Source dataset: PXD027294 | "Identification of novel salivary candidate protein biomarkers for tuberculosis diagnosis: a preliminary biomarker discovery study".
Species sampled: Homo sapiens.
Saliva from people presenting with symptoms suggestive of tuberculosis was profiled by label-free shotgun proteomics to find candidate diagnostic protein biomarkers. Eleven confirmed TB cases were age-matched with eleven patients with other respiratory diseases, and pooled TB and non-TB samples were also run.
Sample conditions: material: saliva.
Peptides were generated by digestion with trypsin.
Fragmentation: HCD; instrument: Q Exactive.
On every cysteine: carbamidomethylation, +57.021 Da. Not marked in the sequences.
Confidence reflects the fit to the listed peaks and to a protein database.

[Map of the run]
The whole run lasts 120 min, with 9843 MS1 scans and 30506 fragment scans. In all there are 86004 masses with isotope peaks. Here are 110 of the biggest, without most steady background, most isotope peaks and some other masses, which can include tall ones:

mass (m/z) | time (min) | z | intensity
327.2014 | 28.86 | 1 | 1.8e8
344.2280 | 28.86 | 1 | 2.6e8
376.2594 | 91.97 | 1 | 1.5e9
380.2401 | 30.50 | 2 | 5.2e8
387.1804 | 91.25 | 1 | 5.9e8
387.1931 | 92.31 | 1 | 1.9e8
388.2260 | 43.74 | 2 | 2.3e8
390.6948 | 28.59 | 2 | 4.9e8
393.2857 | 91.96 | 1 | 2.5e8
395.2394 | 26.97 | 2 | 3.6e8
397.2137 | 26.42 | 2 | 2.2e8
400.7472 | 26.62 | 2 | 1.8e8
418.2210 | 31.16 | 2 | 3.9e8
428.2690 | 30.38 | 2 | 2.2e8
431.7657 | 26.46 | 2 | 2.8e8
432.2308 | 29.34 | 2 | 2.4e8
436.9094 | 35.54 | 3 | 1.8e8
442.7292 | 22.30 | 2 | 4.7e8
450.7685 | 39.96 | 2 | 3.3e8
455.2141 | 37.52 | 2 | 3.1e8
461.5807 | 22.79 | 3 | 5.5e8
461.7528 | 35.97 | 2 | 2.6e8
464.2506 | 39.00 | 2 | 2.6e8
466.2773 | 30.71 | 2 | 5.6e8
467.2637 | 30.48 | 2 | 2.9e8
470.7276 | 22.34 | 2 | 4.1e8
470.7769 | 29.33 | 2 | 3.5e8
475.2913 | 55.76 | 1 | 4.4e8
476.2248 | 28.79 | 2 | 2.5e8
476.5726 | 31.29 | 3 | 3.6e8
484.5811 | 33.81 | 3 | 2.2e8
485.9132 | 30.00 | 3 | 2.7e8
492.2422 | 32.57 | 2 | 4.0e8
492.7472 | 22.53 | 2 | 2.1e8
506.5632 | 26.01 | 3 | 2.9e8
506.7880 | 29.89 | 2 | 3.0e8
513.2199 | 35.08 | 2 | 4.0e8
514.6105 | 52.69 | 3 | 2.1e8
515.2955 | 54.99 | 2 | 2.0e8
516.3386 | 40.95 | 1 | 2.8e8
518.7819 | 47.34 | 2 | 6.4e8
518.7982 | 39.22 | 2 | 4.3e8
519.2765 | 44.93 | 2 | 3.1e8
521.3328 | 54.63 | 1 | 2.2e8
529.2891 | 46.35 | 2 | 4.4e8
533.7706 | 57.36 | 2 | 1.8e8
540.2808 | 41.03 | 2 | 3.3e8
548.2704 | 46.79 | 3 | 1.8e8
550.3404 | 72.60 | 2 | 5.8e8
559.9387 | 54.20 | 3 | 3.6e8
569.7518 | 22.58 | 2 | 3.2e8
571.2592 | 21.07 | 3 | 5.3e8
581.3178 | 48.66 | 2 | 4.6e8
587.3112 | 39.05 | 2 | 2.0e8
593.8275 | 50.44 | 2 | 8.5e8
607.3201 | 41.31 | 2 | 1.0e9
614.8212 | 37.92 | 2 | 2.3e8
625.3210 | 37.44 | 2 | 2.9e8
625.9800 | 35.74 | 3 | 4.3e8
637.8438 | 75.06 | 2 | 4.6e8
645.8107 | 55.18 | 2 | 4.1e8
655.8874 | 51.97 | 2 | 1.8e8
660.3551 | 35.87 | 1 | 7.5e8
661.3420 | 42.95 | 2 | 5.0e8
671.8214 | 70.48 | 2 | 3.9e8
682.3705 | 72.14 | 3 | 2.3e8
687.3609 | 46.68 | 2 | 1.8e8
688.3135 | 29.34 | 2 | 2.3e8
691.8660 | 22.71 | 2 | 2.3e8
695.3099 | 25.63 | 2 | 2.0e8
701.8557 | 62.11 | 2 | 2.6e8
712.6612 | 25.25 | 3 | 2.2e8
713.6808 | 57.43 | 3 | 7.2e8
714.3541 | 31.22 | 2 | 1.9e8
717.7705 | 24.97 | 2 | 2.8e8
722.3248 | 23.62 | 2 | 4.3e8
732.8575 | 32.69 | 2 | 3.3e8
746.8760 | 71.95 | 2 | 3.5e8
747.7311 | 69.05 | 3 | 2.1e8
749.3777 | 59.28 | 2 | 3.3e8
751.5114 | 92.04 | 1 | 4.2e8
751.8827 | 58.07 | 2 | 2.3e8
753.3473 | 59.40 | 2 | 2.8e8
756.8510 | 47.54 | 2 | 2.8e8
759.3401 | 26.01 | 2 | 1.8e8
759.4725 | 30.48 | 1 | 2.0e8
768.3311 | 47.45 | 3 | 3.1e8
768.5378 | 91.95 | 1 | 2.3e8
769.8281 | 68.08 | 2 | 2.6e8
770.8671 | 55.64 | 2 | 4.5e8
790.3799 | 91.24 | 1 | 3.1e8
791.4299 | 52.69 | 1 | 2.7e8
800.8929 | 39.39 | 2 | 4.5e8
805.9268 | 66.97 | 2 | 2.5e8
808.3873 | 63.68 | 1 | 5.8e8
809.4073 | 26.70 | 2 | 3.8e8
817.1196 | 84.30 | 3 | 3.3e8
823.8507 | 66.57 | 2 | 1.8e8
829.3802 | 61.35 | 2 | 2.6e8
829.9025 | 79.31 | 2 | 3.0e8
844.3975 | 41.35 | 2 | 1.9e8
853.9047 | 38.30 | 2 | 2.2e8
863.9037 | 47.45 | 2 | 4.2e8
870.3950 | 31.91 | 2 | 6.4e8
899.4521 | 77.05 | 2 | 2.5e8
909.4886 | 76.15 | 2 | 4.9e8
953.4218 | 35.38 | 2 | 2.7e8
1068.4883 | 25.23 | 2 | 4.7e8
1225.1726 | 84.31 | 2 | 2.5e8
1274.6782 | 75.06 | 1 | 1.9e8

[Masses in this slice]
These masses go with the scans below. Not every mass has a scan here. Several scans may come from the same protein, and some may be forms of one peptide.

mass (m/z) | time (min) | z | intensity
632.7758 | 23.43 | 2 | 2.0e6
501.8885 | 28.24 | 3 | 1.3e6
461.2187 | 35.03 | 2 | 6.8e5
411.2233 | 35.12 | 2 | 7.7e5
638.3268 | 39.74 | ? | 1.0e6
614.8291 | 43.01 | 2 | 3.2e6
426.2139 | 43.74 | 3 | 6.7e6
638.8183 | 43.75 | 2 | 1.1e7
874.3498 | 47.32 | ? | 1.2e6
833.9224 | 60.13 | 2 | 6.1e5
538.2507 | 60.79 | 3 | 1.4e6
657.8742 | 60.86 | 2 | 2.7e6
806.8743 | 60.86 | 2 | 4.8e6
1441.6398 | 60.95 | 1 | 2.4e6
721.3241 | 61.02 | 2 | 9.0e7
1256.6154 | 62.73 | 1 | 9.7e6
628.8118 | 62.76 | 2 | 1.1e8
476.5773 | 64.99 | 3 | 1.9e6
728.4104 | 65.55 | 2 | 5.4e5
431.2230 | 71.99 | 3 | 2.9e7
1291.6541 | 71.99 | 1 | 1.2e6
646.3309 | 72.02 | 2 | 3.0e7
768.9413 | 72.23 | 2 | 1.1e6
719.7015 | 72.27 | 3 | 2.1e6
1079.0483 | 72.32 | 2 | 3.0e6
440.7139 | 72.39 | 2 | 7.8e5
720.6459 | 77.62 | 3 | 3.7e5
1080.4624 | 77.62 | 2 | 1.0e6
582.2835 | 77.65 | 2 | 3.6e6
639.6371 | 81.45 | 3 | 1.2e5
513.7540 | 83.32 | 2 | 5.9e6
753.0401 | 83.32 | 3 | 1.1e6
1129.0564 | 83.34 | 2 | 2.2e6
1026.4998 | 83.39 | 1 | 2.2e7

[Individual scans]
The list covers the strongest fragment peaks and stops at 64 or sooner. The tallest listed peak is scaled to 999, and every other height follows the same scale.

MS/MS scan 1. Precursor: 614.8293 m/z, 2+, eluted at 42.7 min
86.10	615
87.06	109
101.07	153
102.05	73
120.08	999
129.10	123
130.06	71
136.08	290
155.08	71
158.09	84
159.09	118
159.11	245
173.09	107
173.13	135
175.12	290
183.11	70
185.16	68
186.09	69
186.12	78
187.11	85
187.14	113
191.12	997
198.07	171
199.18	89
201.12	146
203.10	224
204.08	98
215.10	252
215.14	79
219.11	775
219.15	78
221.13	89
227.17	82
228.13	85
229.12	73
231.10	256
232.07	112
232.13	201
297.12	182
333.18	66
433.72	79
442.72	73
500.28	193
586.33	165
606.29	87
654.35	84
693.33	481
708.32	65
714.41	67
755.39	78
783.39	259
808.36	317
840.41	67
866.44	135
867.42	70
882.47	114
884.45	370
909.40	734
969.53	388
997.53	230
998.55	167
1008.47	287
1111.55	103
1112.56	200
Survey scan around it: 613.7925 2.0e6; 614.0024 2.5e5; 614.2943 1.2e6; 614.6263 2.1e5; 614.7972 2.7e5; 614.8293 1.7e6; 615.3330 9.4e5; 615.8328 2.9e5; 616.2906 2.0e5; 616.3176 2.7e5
Peak labels: 232.13 [y2 +NV]; 998.55 [y9]; 231.10 [b2 +TE]; 500.28 [b4 +LR]; 654.35 [b6 +PG]; 783.39 [b7 +E]; 884.45 [b8 +T]; 442.72 [b8++]; 997.53 [b9 +L]; 1111.55 [b10 +N]; 215.10 [y2-NH3]; 866.44 [b8-H2O]; 867.42 [b8-NH3]; 433.72 [b8-H2O++]; 203.10 [a2]; 755.39 [a7]; 969.53 [a9]; 86.10 [imm. L/I]; 87.06 [imm. N]; 102.05 [imm. E]
Top hit: TELRPGETLNV
Estimated confidence: 0.99
Protein: Complement C3 (C3, P01024)

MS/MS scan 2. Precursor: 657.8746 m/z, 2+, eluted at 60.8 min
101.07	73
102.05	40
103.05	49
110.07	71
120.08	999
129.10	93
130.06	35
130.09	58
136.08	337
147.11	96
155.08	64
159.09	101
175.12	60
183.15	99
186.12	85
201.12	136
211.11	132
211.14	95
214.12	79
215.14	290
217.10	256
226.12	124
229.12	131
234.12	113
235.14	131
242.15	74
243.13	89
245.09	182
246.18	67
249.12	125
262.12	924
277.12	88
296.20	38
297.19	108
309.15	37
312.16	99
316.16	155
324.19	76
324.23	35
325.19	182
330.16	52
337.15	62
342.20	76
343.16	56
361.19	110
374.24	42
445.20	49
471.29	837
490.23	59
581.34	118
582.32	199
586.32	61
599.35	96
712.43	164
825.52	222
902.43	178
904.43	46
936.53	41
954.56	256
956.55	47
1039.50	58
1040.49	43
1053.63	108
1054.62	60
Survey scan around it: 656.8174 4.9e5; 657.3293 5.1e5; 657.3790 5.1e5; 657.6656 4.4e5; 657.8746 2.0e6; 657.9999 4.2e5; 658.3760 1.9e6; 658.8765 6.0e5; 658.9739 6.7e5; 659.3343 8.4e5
Peak labels: 147.11 [y1 +K]; 246.18 [y2 +V]; 374.24 [y4 +GA]; 471.29 [y5 +P]; 599.35 [y6 +Q]; 712.43 [y7 +I]; 825.52 [y8 +L]; 954.56 [y9 +E]; 1053.63 [y10 +V]; 262.12 [b2 +FN]; 361.19 [b3 +V]; 490.23 [b4 +E]; 129.10 [y1-H2O]; 130.09 [y1-NH3]; 582.32 [y6-NH3]; 245.09 [b2-NH3]; 234.12 [a2]; 155.08 [int. PG]; 186.12 [int. NV-CO]; 201.12 [int. VE-CO]; 211.11 [int. VE-H2O]; 214.12 [int. NV]; 215.14 [int. EL-CO]; 226.12 [int. QP]; 229.12 [int. VE]; 242.15 [int. IQ]; 243.13 [int. EL]; 324.19 [int. VEL-H2O]; 325.19 [int. PGAV]; 342.20 [int. VEL]; 343.16 [int. NVE]; 101.07 [imm. Q]; 102.05 [imm. E]; 120.08 [imm. F]
Top hit: FNVELIQPGAVK
Estimated confidence: 0.99
Protein: Complement C3 (C3, P01024)

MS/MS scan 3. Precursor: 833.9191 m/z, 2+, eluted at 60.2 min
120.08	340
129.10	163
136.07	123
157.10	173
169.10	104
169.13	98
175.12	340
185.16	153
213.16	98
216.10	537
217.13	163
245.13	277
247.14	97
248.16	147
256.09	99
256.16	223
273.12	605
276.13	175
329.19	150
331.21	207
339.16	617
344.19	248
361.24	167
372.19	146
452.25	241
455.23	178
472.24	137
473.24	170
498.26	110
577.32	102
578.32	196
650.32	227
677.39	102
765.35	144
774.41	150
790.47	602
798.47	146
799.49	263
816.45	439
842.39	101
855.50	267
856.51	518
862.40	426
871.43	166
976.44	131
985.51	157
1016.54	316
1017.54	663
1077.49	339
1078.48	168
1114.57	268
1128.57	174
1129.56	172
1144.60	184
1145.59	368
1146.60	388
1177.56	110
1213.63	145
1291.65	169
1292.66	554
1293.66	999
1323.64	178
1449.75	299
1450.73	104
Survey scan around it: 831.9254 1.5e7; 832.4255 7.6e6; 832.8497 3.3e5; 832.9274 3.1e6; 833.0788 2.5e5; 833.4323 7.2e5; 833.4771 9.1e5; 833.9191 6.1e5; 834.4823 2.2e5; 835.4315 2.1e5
Peak labels: 175.12 [y1 +R]; 650.32 [y6]; 765.35 [y7 +D]; 862.40 [y8 +P]; 976.44 [y9 +N]; 1077.49 [y10 +T]; 1323.64 [y12 +FV]; 245.13 [b2 +LM]; 217.13 [a2]; 120.08 [imm. F]; 136.07 [imm. Y]
Top hit: LMVFVTNPDGSPAYR
Estimated confidence: 0.99
Protein: Complement C3 (C3, P01024)

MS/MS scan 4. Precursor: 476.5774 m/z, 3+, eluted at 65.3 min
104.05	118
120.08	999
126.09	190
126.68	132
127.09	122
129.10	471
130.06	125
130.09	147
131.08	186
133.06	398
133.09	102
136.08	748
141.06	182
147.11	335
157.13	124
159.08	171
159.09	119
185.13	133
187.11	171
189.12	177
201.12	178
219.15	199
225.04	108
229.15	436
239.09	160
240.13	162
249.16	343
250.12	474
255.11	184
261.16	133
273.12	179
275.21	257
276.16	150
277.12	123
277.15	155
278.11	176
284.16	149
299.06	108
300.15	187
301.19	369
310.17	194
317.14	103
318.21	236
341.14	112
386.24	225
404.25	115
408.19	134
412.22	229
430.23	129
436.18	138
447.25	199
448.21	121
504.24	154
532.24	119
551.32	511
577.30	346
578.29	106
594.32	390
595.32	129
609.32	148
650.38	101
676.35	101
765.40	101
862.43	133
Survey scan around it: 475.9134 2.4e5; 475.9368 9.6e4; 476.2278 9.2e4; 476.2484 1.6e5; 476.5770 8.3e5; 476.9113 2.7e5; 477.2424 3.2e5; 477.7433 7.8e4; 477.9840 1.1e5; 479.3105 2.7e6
Peak labels: none made
Top hit: unidentified

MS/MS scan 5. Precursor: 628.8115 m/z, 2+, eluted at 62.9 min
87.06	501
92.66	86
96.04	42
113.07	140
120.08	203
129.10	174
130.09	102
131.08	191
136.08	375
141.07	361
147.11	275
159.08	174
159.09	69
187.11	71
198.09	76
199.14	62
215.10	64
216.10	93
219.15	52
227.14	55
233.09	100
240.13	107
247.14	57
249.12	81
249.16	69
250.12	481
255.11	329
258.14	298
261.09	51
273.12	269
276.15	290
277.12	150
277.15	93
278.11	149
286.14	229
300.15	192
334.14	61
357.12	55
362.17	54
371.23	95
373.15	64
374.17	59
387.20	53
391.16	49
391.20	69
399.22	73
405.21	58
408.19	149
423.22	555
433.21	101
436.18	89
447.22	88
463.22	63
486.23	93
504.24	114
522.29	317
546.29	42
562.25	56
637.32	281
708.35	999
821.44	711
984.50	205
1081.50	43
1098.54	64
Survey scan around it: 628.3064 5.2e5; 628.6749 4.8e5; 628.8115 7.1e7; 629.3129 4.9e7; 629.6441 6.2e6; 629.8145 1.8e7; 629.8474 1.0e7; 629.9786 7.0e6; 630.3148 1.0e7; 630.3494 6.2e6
Peak labels: 147.11 [y1 +K]; 276.15 [y2 +E]; 423.22 [y3 +F]; 522.29 [y4 +V]; 637.32 [y5 +D]; 708.35 [y6 +A]; 821.44 [y7 +L]; 984.50 [y8 +Y]; 1098.54 [y9 +N]; 159.08 [b2 +GT]; 273.12 [b3 +N]; 436.18 [b4 +Y]; 129.10 [y1-H2O]; 130.09 [y1-NH3]; 258.14 [y2-H2O]; 405.21 [y3-H2O]; 141.07 [b2-H2O]; 255.11 [b3-H2O]; 131.08 [a2]; 408.19 [a4]; 187.11 [int. DV-CO]; 198.09 [int. TN-H2O]; 215.10 [int. DV]; 216.10 [int. TN]; 219.15 [int. VF-CO]; 247.14 [int. VF]; 249.12 [int. FE-CO]; 249.16 [int. YL-CO]; 250.12 [int. NY-CO]; 277.12 [int. FE]; 277.15 [int. YL]; 278.11 [int. NY]; 286.14 [int. ADV]; 300.15 [int. LAD]; 362.17 [int. DVF]; 399.22 [int. LADV]; 433.21 [int. ADVF]; 87.06 [imm. N]; 120.08 [imm. F]; 136.08 [imm. Y]
Top hit: GTNYLADVFEK
Estimated confidence: 0.99
Protein: Protein S100-A7 (S100A7, P31151)

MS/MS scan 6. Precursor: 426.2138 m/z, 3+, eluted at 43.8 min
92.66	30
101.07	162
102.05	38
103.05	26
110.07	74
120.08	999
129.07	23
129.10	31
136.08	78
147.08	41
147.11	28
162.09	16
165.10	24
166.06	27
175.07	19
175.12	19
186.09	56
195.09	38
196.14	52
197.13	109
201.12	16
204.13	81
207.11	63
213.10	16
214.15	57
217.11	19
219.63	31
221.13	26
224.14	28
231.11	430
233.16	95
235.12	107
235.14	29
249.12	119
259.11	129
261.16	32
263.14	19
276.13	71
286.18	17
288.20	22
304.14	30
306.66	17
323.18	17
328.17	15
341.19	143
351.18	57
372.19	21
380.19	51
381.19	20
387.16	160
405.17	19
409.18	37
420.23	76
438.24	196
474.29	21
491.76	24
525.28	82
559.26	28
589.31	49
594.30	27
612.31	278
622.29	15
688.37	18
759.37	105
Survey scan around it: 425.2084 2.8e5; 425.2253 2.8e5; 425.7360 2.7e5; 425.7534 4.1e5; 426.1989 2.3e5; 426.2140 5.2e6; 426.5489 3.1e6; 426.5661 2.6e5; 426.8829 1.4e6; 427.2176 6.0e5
Peak labels: 147.11 [y1 +K]; 204.13 [y2 +G]; 341.19 [y3 +H]; 438.24 [y4 +P]; 219.63 [y4++]; 525.28 [y5 +S]; 263.14 [y5++]; 612.31 [y6 +S]; 306.66 [y6++]; 759.37 [y7 +F]; 380.19 [y7++]; 405.17 [b3 +EFQ]; 129.10 [y1-H2O]; 323.18 [y3-H2O]; 420.23 [y4-H2O]; 594.30 [y6-H2O]; 491.76 [y9-H2O++]; 259.11 [b2-H2O]; 387.16 [b3-H2O]; 102.05 [a1]; 249.12 [a2]; 147.08 [int. SS-CO]; 175.07 [int. SS]; 195.09 [int. HG]; 233.16 [int. LF-CO]; 235.12 [int. PH]; 261.16 [int. LF]; 276.13 [int. FQ]; 409.18 [int. SSPH]; 101.07 [imm. Q]; 110.07 [imm. H]; 120.08 [imm. F]
Top hit: EFQLFSSPHGK
Estimated confidence: 0.99
Protein: Serotransferrin (TF, P02787)

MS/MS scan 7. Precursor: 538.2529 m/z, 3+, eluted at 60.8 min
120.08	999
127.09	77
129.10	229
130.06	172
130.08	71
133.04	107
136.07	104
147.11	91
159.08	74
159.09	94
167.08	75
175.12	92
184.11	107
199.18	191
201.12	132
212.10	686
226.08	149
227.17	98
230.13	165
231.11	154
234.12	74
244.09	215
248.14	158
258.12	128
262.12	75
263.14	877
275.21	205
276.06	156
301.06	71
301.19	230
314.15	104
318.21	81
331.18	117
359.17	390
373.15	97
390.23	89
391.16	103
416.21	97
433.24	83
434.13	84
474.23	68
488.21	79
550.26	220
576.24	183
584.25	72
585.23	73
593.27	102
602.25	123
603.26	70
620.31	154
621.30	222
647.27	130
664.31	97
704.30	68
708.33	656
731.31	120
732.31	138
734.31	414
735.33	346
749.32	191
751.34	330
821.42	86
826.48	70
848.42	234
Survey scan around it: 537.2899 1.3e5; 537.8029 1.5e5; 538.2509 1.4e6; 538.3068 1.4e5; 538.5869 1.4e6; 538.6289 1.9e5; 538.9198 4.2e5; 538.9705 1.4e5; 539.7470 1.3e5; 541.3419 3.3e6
Peak labels: 147.11 [y1 +K]; 318.21 [y2 +K[+43.0058]]; 433.24 [y3 +D]; 593.27 [y4 +C]; 664.31 [y5 +A]; 751.34 [y6 +S]; 244.09 [b2 +EN]; 391.16 [b3 +F]; 488.21 [b4 +P]; 602.25 [b5 +N]; 749.32 [b6 +F]; 129.10 [y1-H2O]; 130.08 [y1-NH3]; 301.19 [y2-NH3]; 416.21 [y3-NH3]; 576.24 [y4-NH3]; 647.27 [y5-NH3]; 734.31 [y6-NH3]; 226.08 [b2-H2O]; 373.15 [b3-H2O]; 584.25 [b5-H2O]; 585.23 [b5-NH3]; 731.31 [b6-H2O]; 732.31 [b6-NH3]; 359.17 [int. NFP]; 434.13 [int. SACD]; 120.08 [imm. F]; 133.04 [imm. C(cam)]
Top hit: ENFPNFLSACDK[+43.0058]K
Estimated confidence: 0.90
Protein: Protein S100-A7 (S100A7, P31151) (or a close relative)

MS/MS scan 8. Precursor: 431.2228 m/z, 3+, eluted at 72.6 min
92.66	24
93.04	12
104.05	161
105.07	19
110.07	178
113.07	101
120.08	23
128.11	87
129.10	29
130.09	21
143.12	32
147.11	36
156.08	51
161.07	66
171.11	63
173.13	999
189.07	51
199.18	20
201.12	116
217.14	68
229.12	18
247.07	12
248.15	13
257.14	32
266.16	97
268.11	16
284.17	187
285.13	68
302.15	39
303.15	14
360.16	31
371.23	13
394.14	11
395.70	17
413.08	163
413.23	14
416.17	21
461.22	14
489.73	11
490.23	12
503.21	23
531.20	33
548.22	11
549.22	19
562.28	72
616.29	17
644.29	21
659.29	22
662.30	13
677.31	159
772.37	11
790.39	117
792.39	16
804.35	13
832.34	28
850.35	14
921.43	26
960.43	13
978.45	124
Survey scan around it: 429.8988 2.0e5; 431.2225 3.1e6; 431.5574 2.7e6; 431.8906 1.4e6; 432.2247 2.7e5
Peak labels: 147.11 [y1 +K]; 284.17 [y2 +H]; 562.28 [y4 +MF]; 677.31 [y5 +D]; 790.39 [y6 +I]; 395.70 [y6++]; 921.43 [y7 +M]; 461.22 [y7++]; 978.45 [y8 +G]; 489.73 [y8++]; 201.12 [b2 +SI]; 371.23 [b4 +IG]; 129.10 [y1-H2O]; 130.09 [y1-NH3]; 266.16 [y2-H2O]; 413.23 [y3-H2O]; 659.29 [y5-H2O]; 772.37 [y6-H2O]; 960.43 [y8-H2O]; 173.13 [a2]; 143.12 [int. IG-CO]; 161.07 [int. GM-CO]; 171.11 [int. IG]; 189.07 [int. GM]; 229.12 [int. ID]; 247.07 [int. DM]; 285.13 [int. FH]; 302.15 [int. IGM]; 360.16 [int. MID]; 394.14 [int. DMF]; 416.17 [int. MFH]; 531.20 [int. DMFH]; 104.05 [imm. M]; 110.07 [imm. H]; 120.08 [imm. F]; 490.23 [y8++ 13C]
Top hit: SIIGMIDMFHK
Estimated confidence: 0.99
Protein: Protein S100-A7 (S100A7, P31151) (or a close relative)

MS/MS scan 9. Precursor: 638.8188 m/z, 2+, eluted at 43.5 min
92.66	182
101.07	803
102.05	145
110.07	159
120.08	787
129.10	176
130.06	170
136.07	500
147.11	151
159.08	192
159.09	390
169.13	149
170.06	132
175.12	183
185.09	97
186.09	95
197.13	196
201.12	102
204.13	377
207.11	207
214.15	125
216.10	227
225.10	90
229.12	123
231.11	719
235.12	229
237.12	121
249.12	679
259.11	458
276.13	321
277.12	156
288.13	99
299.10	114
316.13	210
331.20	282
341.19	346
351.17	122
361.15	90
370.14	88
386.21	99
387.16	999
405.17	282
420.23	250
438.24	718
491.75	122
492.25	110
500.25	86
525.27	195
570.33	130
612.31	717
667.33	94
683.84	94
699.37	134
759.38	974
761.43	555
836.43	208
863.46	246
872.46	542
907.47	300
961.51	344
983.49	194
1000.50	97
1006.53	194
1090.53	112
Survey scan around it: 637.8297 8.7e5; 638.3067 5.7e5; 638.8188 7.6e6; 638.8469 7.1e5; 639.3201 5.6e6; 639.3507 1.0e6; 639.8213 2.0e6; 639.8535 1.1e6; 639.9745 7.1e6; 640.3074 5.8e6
The same neutral mass as scan 6, in a different charge state and at about the same time. Recurring here: that scan's b3, y1, y2, y3, y4, y5, y6 and y7.
Peak labels: 147.11 [y1 +K]; 204.13 [y2 +G]; 341.19 [y3 +H]; 438.24 [y4 +P]; 525.27 [y5 +S]; 612.31 [y6 +S]; 759.38 [y7 +F]; 872.46 [y8 +L]; 277.12 [b2 +EF]; 405.17 [b3 +Q]; 129.10 [y1-H2O]; 420.23 [y4-H2O]; 983.49 [y9-NH3]; 491.75 [y9-H2O++]; 492.25 [y9-NH3++]; 259.11 [b2-H2O]; 387.16 [b3-H2O]; 500.25 [b4-H2O]; 102.05 [a1]; 249.12 [a2]; 185.09 [int. SP]; 235.12 [int. PH]; 276.13 [int. FQ]; 101.07 [imm. Q]; 110.07 [imm. H]; 120.08 [imm. F]
Top hit: EFQLFSSPHGK
Estimated confidence: 0.99
Protein: Serotransferrin (TF, P02787)

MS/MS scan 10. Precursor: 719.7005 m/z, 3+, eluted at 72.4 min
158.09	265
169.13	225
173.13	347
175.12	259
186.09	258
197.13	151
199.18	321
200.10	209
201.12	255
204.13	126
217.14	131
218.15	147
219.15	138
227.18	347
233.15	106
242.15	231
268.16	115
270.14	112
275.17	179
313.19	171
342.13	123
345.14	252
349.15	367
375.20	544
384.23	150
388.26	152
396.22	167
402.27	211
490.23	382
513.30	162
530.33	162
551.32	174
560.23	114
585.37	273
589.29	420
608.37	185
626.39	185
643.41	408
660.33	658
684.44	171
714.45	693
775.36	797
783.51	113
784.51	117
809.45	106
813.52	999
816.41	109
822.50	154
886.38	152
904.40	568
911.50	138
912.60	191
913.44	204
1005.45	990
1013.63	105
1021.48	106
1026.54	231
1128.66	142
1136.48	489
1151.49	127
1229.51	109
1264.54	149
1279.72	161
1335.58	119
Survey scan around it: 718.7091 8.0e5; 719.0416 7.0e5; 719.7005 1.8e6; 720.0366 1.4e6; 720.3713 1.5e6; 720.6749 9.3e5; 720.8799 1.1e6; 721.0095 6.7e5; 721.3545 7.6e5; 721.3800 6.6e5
Peak labels: 175.12 [y1 +R]; 375.20 [y3 +AE]; 490.23 [y4 +D]; 589.29 [y5 +V]; 660.33 [y6 +A]; 775.36 [y7 +D]; 904.40 [y8 +E]; 1005.45 [y9 +T]; 1136.48 [y10 +M]; 1264.54 [y11 +Q]; 1335.58 [y12 +A]; 227.18 [b2 +IL]; 626.39 [b6]; 158.09 [y1-NH3]; 886.38 [y8-H2O]; 560.23 [y10-NH3++]; 608.37 [b6-H2O]; 199.18 [a2]; 169.13 [int. PV-CO]; 186.09 [int. QG]; 197.13 [int. PV]; 200.10 [int. AQ]; 242.15 [int. LQ]; 268.16 [int. PVA]; 396.22 [int. PVAQ]
Top hit: ILLQGTPVAQMTEDAVDAER
Estimated confidence: 0.99
Protein: Complement C3 (C3, P01024)

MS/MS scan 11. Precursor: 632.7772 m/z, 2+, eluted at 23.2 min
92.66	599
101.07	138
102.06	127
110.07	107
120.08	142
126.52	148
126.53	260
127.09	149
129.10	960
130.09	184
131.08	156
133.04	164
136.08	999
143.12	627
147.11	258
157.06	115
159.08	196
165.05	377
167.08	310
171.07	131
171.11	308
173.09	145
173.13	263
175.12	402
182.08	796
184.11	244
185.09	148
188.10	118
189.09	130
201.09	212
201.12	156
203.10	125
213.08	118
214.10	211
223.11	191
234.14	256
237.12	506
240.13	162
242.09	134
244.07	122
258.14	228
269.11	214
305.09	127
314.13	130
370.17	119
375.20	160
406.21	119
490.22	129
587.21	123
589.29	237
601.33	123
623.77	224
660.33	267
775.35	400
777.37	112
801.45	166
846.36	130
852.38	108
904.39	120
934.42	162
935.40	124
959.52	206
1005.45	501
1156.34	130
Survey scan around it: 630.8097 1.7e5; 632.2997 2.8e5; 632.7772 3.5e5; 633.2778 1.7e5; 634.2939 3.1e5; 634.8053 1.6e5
Against scan 10, this peptide measures about 892.54 Da lighter. Shared peaks include that scan's y1, y3, y4, y5, y6, y7, y8 and y9.
Peak labels: 175.12 [y1 +R]; 375.20 [y3 +AE]; 490.22 [y4 +D]; 589.29 [y5 +V]; 660.33 [y6 +A]; 775.35 [y7 +D]; 904.39 [y8 +E]; 1005.45 [y9 +T]; 242.09 [b2-H2O]; 587.21 [b5-H2O]; 101.07 [a1]; 623.77 [parent-H2O++]; 102.06 [imm. E]
Top hit: QMTEDAVDAER
Estimated confidence: 0.99
Protein: Complement C3 (C3, P01024)

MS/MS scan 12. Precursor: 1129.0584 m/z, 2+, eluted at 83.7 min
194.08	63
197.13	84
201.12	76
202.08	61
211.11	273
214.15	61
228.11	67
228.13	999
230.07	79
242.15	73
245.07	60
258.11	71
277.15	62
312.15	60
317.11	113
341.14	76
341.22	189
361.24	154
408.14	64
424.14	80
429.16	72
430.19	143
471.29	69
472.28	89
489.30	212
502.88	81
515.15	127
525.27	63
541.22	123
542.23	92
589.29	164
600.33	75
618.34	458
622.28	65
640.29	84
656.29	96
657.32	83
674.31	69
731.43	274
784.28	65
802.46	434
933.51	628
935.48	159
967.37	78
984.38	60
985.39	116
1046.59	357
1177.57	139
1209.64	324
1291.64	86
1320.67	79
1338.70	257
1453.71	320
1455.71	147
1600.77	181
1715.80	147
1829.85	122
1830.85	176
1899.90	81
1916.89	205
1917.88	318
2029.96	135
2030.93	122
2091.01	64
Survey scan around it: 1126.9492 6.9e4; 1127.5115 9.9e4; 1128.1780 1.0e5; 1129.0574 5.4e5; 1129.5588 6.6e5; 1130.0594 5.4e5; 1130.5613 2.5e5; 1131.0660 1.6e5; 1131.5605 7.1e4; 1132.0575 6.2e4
Peak labels: 361.24 [y3 +TIK]; 489.30 [y4 +Q]; 618.34 [y5 +E]; 731.43 [y6 +I]; 802.46 [y7 +A]; 933.51 [y8 +M]; 1046.59 [y9 +I]; 1209.64 [y10 +Y]; 1338.70 [y11 +E]; 1453.71 [y12 +D]; 1600.77 [y13 +F]; 1715.80 [y14 +D]; 1829.85 [y15 +N]; 1916.89 [y16 +S]; 2029.96 [y17 +L]; 228.13 [b2 +VQ]; 341.22 [b3 +L]; 657.32 [b6 +SND]; 471.29 [y4-H2O]; 472.28 [y4-NH3]; 600.33 [y5-H2O]; 1320.67 [y11-H2O]; 211.11 [b2-NH3]; 525.27 [b5-NH3]; 640.29 [b6-NH3]; 201.12 [int. LS]; 202.08 [int. SN]; 214.15 [int. QL-CO]; 230.07 [int. ND]; 242.15 [int. QL]; 245.07 [int. DE]; 258.11 [int. EQ]; 277.15 [int. YI]; 317.11 [int. SND]; 408.14 [int. DEY]; 430.19 [int. LSND]; 1830.85 [y15 13C]; 1917.88 [y16 13C]
Top hit: VQLSNDFDEYIMAIEQTIK
Estimated confidence: 0.99
Protein: Complement C3 (C3, P01024)

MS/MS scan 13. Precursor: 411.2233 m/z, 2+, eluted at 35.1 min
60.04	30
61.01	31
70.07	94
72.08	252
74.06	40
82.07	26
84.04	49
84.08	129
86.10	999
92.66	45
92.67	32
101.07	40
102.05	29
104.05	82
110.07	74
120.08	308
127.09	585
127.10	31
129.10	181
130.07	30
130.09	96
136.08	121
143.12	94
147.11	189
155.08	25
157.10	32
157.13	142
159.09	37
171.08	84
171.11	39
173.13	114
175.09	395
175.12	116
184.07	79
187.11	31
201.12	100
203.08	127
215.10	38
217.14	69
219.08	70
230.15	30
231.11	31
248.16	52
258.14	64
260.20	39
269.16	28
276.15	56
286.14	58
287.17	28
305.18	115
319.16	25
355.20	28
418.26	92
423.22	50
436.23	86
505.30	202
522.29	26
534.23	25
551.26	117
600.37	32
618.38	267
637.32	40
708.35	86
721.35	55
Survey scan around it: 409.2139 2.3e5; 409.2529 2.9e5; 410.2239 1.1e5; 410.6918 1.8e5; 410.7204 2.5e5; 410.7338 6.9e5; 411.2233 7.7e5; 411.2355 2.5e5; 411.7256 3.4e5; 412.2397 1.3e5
Against scan 5, this peptide measures about 435.18 Da lighter. Recurring here: scan 5's y1, y2, y3, y4, y5 and y6.
Peak labels: 147.11 [y1 +K]; 276.15 [y2 +E]; 423.22 [y3 +F]; 522.29 [y4 +V]; 637.32 [y5 +D]; 319.16 [y5++]; 708.35 [y6 +A]; 129.10 [y1-H2O]; 130.09 [y1-NH3]; 258.14 [y2-H2O]; 157.13 [a2]; 286.14 [int. ADV]; 72.08 [imm. V]; 84.04 [imm. E-H2O]; 84.08 [imm. K-NH3]; 86.10 [imm. L/I]; 102.05 [imm. E]; 120.08 [imm. F]
Top hit: LADVFEK
Estimated confidence: 0.95
Protein: Protein S100-A7 (S100A7, P31151)

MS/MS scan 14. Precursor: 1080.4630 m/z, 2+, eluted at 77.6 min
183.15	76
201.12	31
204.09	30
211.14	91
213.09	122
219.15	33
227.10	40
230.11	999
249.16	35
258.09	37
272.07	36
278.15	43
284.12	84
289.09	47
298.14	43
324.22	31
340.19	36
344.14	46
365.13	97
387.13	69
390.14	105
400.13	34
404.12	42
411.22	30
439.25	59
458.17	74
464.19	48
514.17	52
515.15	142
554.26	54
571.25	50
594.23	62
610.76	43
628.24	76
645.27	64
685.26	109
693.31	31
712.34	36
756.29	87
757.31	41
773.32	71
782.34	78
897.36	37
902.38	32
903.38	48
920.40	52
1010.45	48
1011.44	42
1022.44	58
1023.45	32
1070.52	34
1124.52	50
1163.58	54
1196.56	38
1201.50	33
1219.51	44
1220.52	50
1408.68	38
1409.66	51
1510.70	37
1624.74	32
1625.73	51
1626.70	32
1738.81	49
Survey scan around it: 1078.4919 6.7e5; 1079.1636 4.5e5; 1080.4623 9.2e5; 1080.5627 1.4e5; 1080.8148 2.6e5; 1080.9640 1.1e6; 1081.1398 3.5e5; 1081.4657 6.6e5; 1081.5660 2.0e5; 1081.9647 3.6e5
Peak labels: 230.11 [y2 +PN]; 390.14 [y3 +C]; 594.23 [y5 +FG]; 693.31 [y6 +V]; 1010.45 [y9 +SMV]; 289.09 [b2 +QC]; 645.27 [b5 +QDL]; 773.32 [b7 +GA]; 920.40 [b8 +F]; 213.09 [y2-NH3]; 272.07 [b2-NH3]; 400.13 [b3-NH3]; 514.17 [b4-H2O]; 515.15 [b4-NH3]; 628.24 [b5-NH3]; 685.26 [b6-NH3]; 756.29 [b7-NH3]; 902.38 [b8-H2O]; 903.38 [b8-NH3]; 1219.51 [b11-H2O]; 258.09 [int. CP]; 365.13 [int. FGC]; 464.19 [int. VFGC]; 1220.52 [b11-H2O 13C]
Top hit: QCQDLGAFTESMVVFGCPN
Estimated confidence: 0.99
Protein: Complement C3 (C3, P01024)
Likely also present: LVPLLDTGDIIIDGGNSEYR [z=2] - 554.26 [y4]; 782.34 [y7]; 897.36 [y8]; 1624.74 [y15]

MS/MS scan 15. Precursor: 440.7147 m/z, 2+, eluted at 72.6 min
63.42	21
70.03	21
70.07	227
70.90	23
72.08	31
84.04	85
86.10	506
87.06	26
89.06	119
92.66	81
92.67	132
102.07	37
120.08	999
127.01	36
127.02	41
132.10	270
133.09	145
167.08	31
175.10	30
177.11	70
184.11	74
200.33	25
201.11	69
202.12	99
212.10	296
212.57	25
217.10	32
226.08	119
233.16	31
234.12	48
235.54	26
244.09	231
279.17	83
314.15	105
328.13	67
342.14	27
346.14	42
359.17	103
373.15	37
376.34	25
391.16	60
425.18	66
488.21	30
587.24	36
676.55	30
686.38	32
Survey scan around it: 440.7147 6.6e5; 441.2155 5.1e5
Compared with scan 7, this peptide measures about 732.32 Da lighter. Recurring here: that scan's b2, b3 and b4.
Peak labels: 132.10 [y1 +L]; 279.17 [y2 +F]; 244.09 [b2 +EN]; 391.16 [b3 +F]; 488.21 [b4 +P]; 226.08 [b2-H2O]; 373.15 [b3-H2O]; 184.11 [int. PN-CO]; 212.10 [int. PN]; 359.17 [int. NFP]; 70.07 [imm. P]; 84.04 [imm. E-H2O]; 86.10 [imm. L/I]; 87.06 [imm. N]; 120.08 [imm. F]
Top hit: ENFPNFL
Estimated confidence: 0.98
Protein: Protein S100-A7 (S100A7, P31151) (or a close relative)

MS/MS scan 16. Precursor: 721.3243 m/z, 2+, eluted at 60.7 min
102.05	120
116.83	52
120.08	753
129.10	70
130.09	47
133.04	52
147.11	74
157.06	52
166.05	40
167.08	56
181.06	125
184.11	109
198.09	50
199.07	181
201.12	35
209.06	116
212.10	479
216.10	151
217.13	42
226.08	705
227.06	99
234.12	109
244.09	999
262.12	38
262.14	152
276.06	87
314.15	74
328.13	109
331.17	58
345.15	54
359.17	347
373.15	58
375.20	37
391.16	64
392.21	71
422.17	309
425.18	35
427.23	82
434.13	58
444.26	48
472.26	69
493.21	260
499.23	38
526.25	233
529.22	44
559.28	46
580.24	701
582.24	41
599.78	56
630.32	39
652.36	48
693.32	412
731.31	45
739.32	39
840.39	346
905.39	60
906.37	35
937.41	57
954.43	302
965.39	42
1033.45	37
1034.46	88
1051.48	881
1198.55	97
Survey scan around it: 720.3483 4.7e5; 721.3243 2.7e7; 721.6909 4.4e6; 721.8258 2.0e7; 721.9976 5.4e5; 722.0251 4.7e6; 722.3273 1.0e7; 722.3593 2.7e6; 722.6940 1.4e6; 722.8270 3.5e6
Against scan 15, the neutral mass is about 561.22 Da heavier. Shared peaks include that scan's b2 and b3. Shifted by that mass: scan 15's y1 to 693.32 (y6 here), y2 to 840.39 (y7 here).
Peak labels: 147.11 [y1 +K]; 262.14 [y2 +D]; 422.17 [y3 +C]; 493.21 [y4 +A]; 580.24 [y5 +S]; 693.32 [y6 +L]; 840.39 [y7 +F]; 954.43 [y8 +N]; 1051.48 [y9 +P]; 526.25 [y9++]; 1198.55 [y10 +F]; 599.78 [y10++]; 244.09 [b2 +EN]; 391.16 [b3 +F]; 129.10 [y1-H2O]; 130.09 [y1-NH3]; 937.41 [y8-NH3]; 1034.46 [y9-NH3]; 226.08 [b2-H2O]; 227.06 [b2-NH3]; 373.15 [b3-H2O]; 731.31 [b6-H2O]; 102.05 [a1]; 216.10 [a2]; 184.11 [int. PN-CO]; 201.12 [int. LS]; 212.10 [int. PN]; 234.12 [int. NF-CO]; 262.12 [int. NF]; 276.06 [int. CD]; 359.17 [int. NFP]; 375.20 [int. NFL]; 434.13 [int. SACD]; 472.26 [int. PNFL]; 559.28 [int. PNFLS]; 630.32 [int. PNFLSA]; 120.08 [imm. F]; 133.04 [imm. C(cam)]
Top hit: ENFPNFLSACDK
Estimated confidence: 0.99
Protein: Protein S100-A7 (S100A7, P31151) (or a close relative)

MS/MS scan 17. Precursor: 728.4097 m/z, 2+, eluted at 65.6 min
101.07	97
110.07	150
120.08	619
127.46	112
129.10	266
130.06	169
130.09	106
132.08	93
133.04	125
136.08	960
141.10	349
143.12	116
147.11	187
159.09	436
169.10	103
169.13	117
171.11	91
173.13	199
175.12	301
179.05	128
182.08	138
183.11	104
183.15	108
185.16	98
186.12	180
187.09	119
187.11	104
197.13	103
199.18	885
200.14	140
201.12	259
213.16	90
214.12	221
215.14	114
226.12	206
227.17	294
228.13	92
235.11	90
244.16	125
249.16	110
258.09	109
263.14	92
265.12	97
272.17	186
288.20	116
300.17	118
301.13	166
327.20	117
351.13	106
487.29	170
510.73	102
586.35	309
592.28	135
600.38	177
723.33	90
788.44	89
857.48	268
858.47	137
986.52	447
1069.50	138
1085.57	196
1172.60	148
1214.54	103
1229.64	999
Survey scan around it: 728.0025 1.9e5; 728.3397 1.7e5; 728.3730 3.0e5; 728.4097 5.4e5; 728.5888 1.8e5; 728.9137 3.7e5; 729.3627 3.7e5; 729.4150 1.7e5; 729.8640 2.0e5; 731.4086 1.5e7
Peak labels: 175.12 [y1 +R]; 288.20 [y2 +L]; 487.29 [y4 +AQ]; 600.38 [y5 +L]; 857.48 [y7 +EQ]; 986.52 [y8 +E]; 1229.64 [y11 +GSV]; 227.17 [b2 +LI]; 199.18 [a2]; 101.07 [imm. Q]
Top hit: LIGSVEEQLAQLR
Estimated confidence: 0.99
Protein: Keratin, type I cytoskeletal 16 (KRT16, P08779) (or a close relative), a common contaminant

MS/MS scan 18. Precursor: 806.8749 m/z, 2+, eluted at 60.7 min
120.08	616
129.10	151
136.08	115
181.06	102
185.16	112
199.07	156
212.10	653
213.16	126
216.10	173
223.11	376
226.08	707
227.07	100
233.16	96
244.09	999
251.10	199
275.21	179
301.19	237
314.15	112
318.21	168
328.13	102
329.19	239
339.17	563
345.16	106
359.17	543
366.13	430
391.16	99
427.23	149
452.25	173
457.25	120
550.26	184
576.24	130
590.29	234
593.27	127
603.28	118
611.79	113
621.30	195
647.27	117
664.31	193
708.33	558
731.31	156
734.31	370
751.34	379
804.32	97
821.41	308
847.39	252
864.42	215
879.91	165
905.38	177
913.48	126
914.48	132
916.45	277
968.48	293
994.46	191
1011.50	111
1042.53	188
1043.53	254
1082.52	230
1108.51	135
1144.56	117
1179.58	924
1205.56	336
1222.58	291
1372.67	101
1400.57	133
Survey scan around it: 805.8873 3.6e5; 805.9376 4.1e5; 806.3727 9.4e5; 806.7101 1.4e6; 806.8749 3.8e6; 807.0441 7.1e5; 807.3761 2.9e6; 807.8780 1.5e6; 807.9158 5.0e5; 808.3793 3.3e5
The same neutral mass as scan 7, in a different charge state and at about the same time. The peaks in common include that scan's b2, b3, y2, y4, y5 and y6.
Peak labels: 318.21 [y2 +K[+43.0058]K]; 593.27 [y4 +CD]; 664.31 [y5 +A]; 751.34 [y6 +S]; 864.42 [y7 +L]; 1011.50 [y8 +F]; 1222.58 [y10 +PN]; 611.79 [y10++]; 244.09 [b2 +EN]; 391.16 [b3 +F]; 129.10 [y1-H2O]; 301.19 [y2-NH3]; 576.24 [y4-NH3]; 647.27 [y5-NH3]; 734.31 [y6-NH3]; 847.39 [y7-NH3]; 994.46 [y8-NH3]; 1108.51 [y9-NH3]; 1205.56 [y10-NH3]; 603.28 [y10-NH3++]; 226.08 [b2-H2O]; 227.07 [b2-NH3]; 731.31 [b6-H2O]; 216.10 [a2]; 212.10 [int. PN]; 359.17 [int. NFP]; 120.08 [imm. F]
Top hit: ENFPNFLSACDK[+43.0058]K
Estimated confidence: 0.90
Protein: Protein S100-A7 (S100A7, P31151) (or a close relative)

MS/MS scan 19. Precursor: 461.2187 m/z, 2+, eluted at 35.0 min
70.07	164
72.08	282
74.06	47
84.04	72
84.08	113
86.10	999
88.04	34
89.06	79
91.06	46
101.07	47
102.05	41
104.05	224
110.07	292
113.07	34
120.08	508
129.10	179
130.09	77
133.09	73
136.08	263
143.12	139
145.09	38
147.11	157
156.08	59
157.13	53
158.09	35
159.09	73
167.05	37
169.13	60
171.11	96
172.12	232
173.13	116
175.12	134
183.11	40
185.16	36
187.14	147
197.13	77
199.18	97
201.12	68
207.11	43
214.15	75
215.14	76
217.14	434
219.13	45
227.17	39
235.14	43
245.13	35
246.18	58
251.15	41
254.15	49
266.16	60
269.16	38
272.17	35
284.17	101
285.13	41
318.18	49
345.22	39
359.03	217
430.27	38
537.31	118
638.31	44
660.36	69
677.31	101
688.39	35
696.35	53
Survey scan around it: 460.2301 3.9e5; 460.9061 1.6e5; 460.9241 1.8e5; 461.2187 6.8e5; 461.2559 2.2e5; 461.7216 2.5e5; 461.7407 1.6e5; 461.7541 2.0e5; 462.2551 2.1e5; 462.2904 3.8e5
Peak labels: none made
Top hit: no reliable match

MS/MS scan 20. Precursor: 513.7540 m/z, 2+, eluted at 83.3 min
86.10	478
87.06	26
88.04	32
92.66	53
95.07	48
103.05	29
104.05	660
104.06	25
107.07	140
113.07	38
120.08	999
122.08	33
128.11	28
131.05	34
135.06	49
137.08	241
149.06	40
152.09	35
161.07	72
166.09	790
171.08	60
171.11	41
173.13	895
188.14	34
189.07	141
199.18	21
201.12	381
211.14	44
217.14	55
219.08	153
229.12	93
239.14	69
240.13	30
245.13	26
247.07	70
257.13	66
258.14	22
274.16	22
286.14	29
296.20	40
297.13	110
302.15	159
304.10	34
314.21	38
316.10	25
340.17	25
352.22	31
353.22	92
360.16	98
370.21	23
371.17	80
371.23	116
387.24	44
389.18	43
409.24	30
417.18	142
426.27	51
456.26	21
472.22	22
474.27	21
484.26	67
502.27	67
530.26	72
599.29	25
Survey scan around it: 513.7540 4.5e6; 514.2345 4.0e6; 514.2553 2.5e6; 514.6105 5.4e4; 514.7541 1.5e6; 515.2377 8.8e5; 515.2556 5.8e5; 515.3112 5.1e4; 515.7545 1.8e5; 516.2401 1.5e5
Against scan 8, this peptide measures about 265.15 Da lighter. The peaks in common include that scan's b2 and b4. Shifted by that mass: that scan's y4 to 297.13 (y2 here).
Peak labels: 166.09 [y1 +F]; 297.13 [y2 +M]; 201.12 [b2 +SI]; 314.21 [b3 +I]; 371.23 [b4 +G]; 502.27 [b5 +M]; 296.20 [b3-H2O]; 353.22 [b4-H2O]; 484.26 [b5-H2O]; 173.13 [a2]; 474.27 [a5]; 161.07 [int. GM-CO]; 171.11 [int. IG]; 189.07 [int. GM]; 217.14 [int. MI-CO]; 219.08 [int. DM-CO]; 229.12 [int. ID]; 245.13 [int. MI]; 247.07 [int. DM]; 302.15 [int. IGM]; 360.16 [int. MID]; 417.18 [int. GMID]; 86.10 [imm. L/I]; 88.04 [imm. D]; 104.05 [imm. M]; 120.08 [imm. F]
Top hit: SIIGMIDMF
Estimated confidence: 0.99
Protein: Protein S100-A7 (S100A7, P31151) (or a close relative)

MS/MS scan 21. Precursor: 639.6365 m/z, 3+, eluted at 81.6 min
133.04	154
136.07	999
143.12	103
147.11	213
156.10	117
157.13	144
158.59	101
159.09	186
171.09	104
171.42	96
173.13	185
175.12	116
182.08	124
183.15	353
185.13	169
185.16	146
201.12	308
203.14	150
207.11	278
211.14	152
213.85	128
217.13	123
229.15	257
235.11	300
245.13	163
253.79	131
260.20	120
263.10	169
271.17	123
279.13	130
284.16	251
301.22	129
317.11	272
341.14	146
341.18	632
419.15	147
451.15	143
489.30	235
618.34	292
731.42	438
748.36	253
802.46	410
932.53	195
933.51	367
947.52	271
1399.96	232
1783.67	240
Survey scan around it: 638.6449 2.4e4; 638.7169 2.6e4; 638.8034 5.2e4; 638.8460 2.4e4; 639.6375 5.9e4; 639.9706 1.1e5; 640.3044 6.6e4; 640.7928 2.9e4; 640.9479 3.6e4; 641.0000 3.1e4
Compared with scan 12, the neutral mass is about 340.21 Da lighter. Recurring here: scan 12's y4, y5, y6, y7 and y8. Moved by the same mass: scan 12's b6 to 317.11 (b3 here).
Peak labels: 147.11 [y1 +K]; 260.20 [y2 +I]; 489.30 [y4 +QT]; 618.34 [y5 +E]; 731.42 [y6 +I]; 802.46 [y7 +A]; 933.51 [y8 +M]; 317.11 [b3 +SND]; 136.07 [imm. Y]
Top hit: SNDFDEYIMAIEQTIK
Estimated confidence: 0.99
Protein: Complement C3 (C3, P01024)

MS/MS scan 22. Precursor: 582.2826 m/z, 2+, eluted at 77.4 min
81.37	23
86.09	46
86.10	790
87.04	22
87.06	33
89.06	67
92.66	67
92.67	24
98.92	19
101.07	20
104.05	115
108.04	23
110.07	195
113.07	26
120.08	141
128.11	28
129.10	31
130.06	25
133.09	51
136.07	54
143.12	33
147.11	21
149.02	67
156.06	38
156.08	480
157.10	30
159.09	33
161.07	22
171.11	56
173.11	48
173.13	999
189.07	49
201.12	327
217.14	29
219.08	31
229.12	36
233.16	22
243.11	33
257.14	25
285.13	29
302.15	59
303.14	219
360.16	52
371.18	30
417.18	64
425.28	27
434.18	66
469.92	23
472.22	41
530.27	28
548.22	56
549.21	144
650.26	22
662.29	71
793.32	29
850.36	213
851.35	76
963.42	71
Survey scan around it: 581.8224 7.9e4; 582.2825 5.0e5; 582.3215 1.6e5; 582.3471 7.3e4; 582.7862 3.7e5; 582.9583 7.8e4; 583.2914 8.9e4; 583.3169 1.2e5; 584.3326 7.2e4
Relative to scan 8, this peptide measures about 128.10 Da lighter. Shared peaks include scan 8's b2. Shifted by that mass: scan 8's y2 to 156.08 (y1 here), y4 to 434.18 (y3 here), y5 to 549.21 (y4 here), y6 to 662.29 (y5 here), y8 to 850.36 (y7 here).
Peak labels: 156.08 [y1 +H]; 303.14 [y2 +F]; 434.18 [y3 +M]; 549.21 [y4 +D]; 662.29 [y5 +I]; 850.36 [y7 +GM]; 201.12 [b2 +SI]; 285.13 [y2-H2O]; 173.13 [a2]; 143.12 [int. IG-CO]; 161.07 [int. GM-CO]; 171.11 [int. IG]; 189.07 [int. GM]; 229.12 [int. ID]; 302.15 [int. IGM]; 360.16 [int. MID]; 417.18 [int. GMID]; 86.10 [imm. L/I]; 104.05 [imm. M]; 110.07 [imm. H]; 120.08 [imm. F]
Top hit: SIIGMIDMFH
Estimated confidence: 0.99
Protein: Protein S100-A7 (S100A7, P31151) (or a close relative)

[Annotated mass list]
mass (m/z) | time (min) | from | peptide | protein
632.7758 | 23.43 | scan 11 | QMTEDAVDAER | C3
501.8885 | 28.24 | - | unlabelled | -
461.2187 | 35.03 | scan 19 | unlabelled | -
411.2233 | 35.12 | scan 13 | LADVFEK | S100A7
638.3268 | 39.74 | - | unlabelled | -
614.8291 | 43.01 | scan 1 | TELRPGETLNV | C3
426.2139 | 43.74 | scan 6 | EFQLFSSPHGK | TF
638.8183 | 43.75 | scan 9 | EFQLFSSPHGK | TF
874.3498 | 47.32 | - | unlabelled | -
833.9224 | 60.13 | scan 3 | LMVFVTNPDGSPAYR | C3
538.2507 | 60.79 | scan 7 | ENFPNFLSACDK[+43.0058]K | S100A7 (or a close relative)
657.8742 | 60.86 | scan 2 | FNVELIQPGAVK | C3
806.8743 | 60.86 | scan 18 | ENFPNFLSACDK[+43.0058]K | S100A7 (or a close relative)
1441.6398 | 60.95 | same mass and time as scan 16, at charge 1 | ENFPNFLSACDK | S100A7 (or a close relative)
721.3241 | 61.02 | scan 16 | ENFPNFLSACDK | S100A7 (or a close relative)
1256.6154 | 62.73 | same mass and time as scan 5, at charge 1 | GTNYLADVFEK | S100A7
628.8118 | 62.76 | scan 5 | GTNYLADVFEK | S100A7
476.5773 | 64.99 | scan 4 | unlabelled | -
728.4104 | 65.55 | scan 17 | LIGSVEEQLAQLR | KRT16 (or a close relative), a contaminant
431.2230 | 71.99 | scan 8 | SIIGMIDMFHK | S100A7 (or a close relative)
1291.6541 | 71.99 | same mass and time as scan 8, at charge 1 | SIIGMIDMFHK | S100A7 (or a close relative)
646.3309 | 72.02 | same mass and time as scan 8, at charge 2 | SIIGMIDMFHK | S100A7 (or a close relative)
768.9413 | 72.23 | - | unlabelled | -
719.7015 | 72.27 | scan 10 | ILLQGTPVAQMTEDAVDAER | C3
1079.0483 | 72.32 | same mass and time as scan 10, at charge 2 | ILLQGTPVAQMTEDAVDAER | C3
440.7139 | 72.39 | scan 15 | ENFPNFL | S100A7 (or a close relative)
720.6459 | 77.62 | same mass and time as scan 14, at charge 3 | QCQDLGAFTESMVVFGCPN | C3
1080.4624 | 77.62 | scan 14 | QCQDLGAFTESMVVFGCPN | C3
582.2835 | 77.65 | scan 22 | SIIGMIDMFH | S100A7 (or a close relative)
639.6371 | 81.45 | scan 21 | SNDFDEYIMAIEQTIK | C3
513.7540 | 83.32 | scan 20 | SIIGMIDMF | S100A7 (or a close relative)
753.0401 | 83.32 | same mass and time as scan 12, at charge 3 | VQLSNDFDEYIMAIEQTIK | C3
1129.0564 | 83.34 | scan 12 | VQLSNDFDEYIMAIEQTIK | C3
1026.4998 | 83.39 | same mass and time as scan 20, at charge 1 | SIIGMIDMF | S100A7 (or a close relative)

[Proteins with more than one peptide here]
- Scans 1, 2, 3, 10, 11, 12, 14 and 21: 8 peptides of Complement C3 (C3, P01024). These scans cover residues 372-386, 463-473, 980-999, 1467-1478, 1552-1570 and 1645-1663 of its 1663 residues.
- Scans 5, 7, 8, 13, 15, 16, 18, 20 and 22: 8 peptides of Protein S100-A7 (S100A7, P31151). These scans cover residues 9-19 and 38-61 of its 101 residues. 6 of the peptides could also come from a close relative.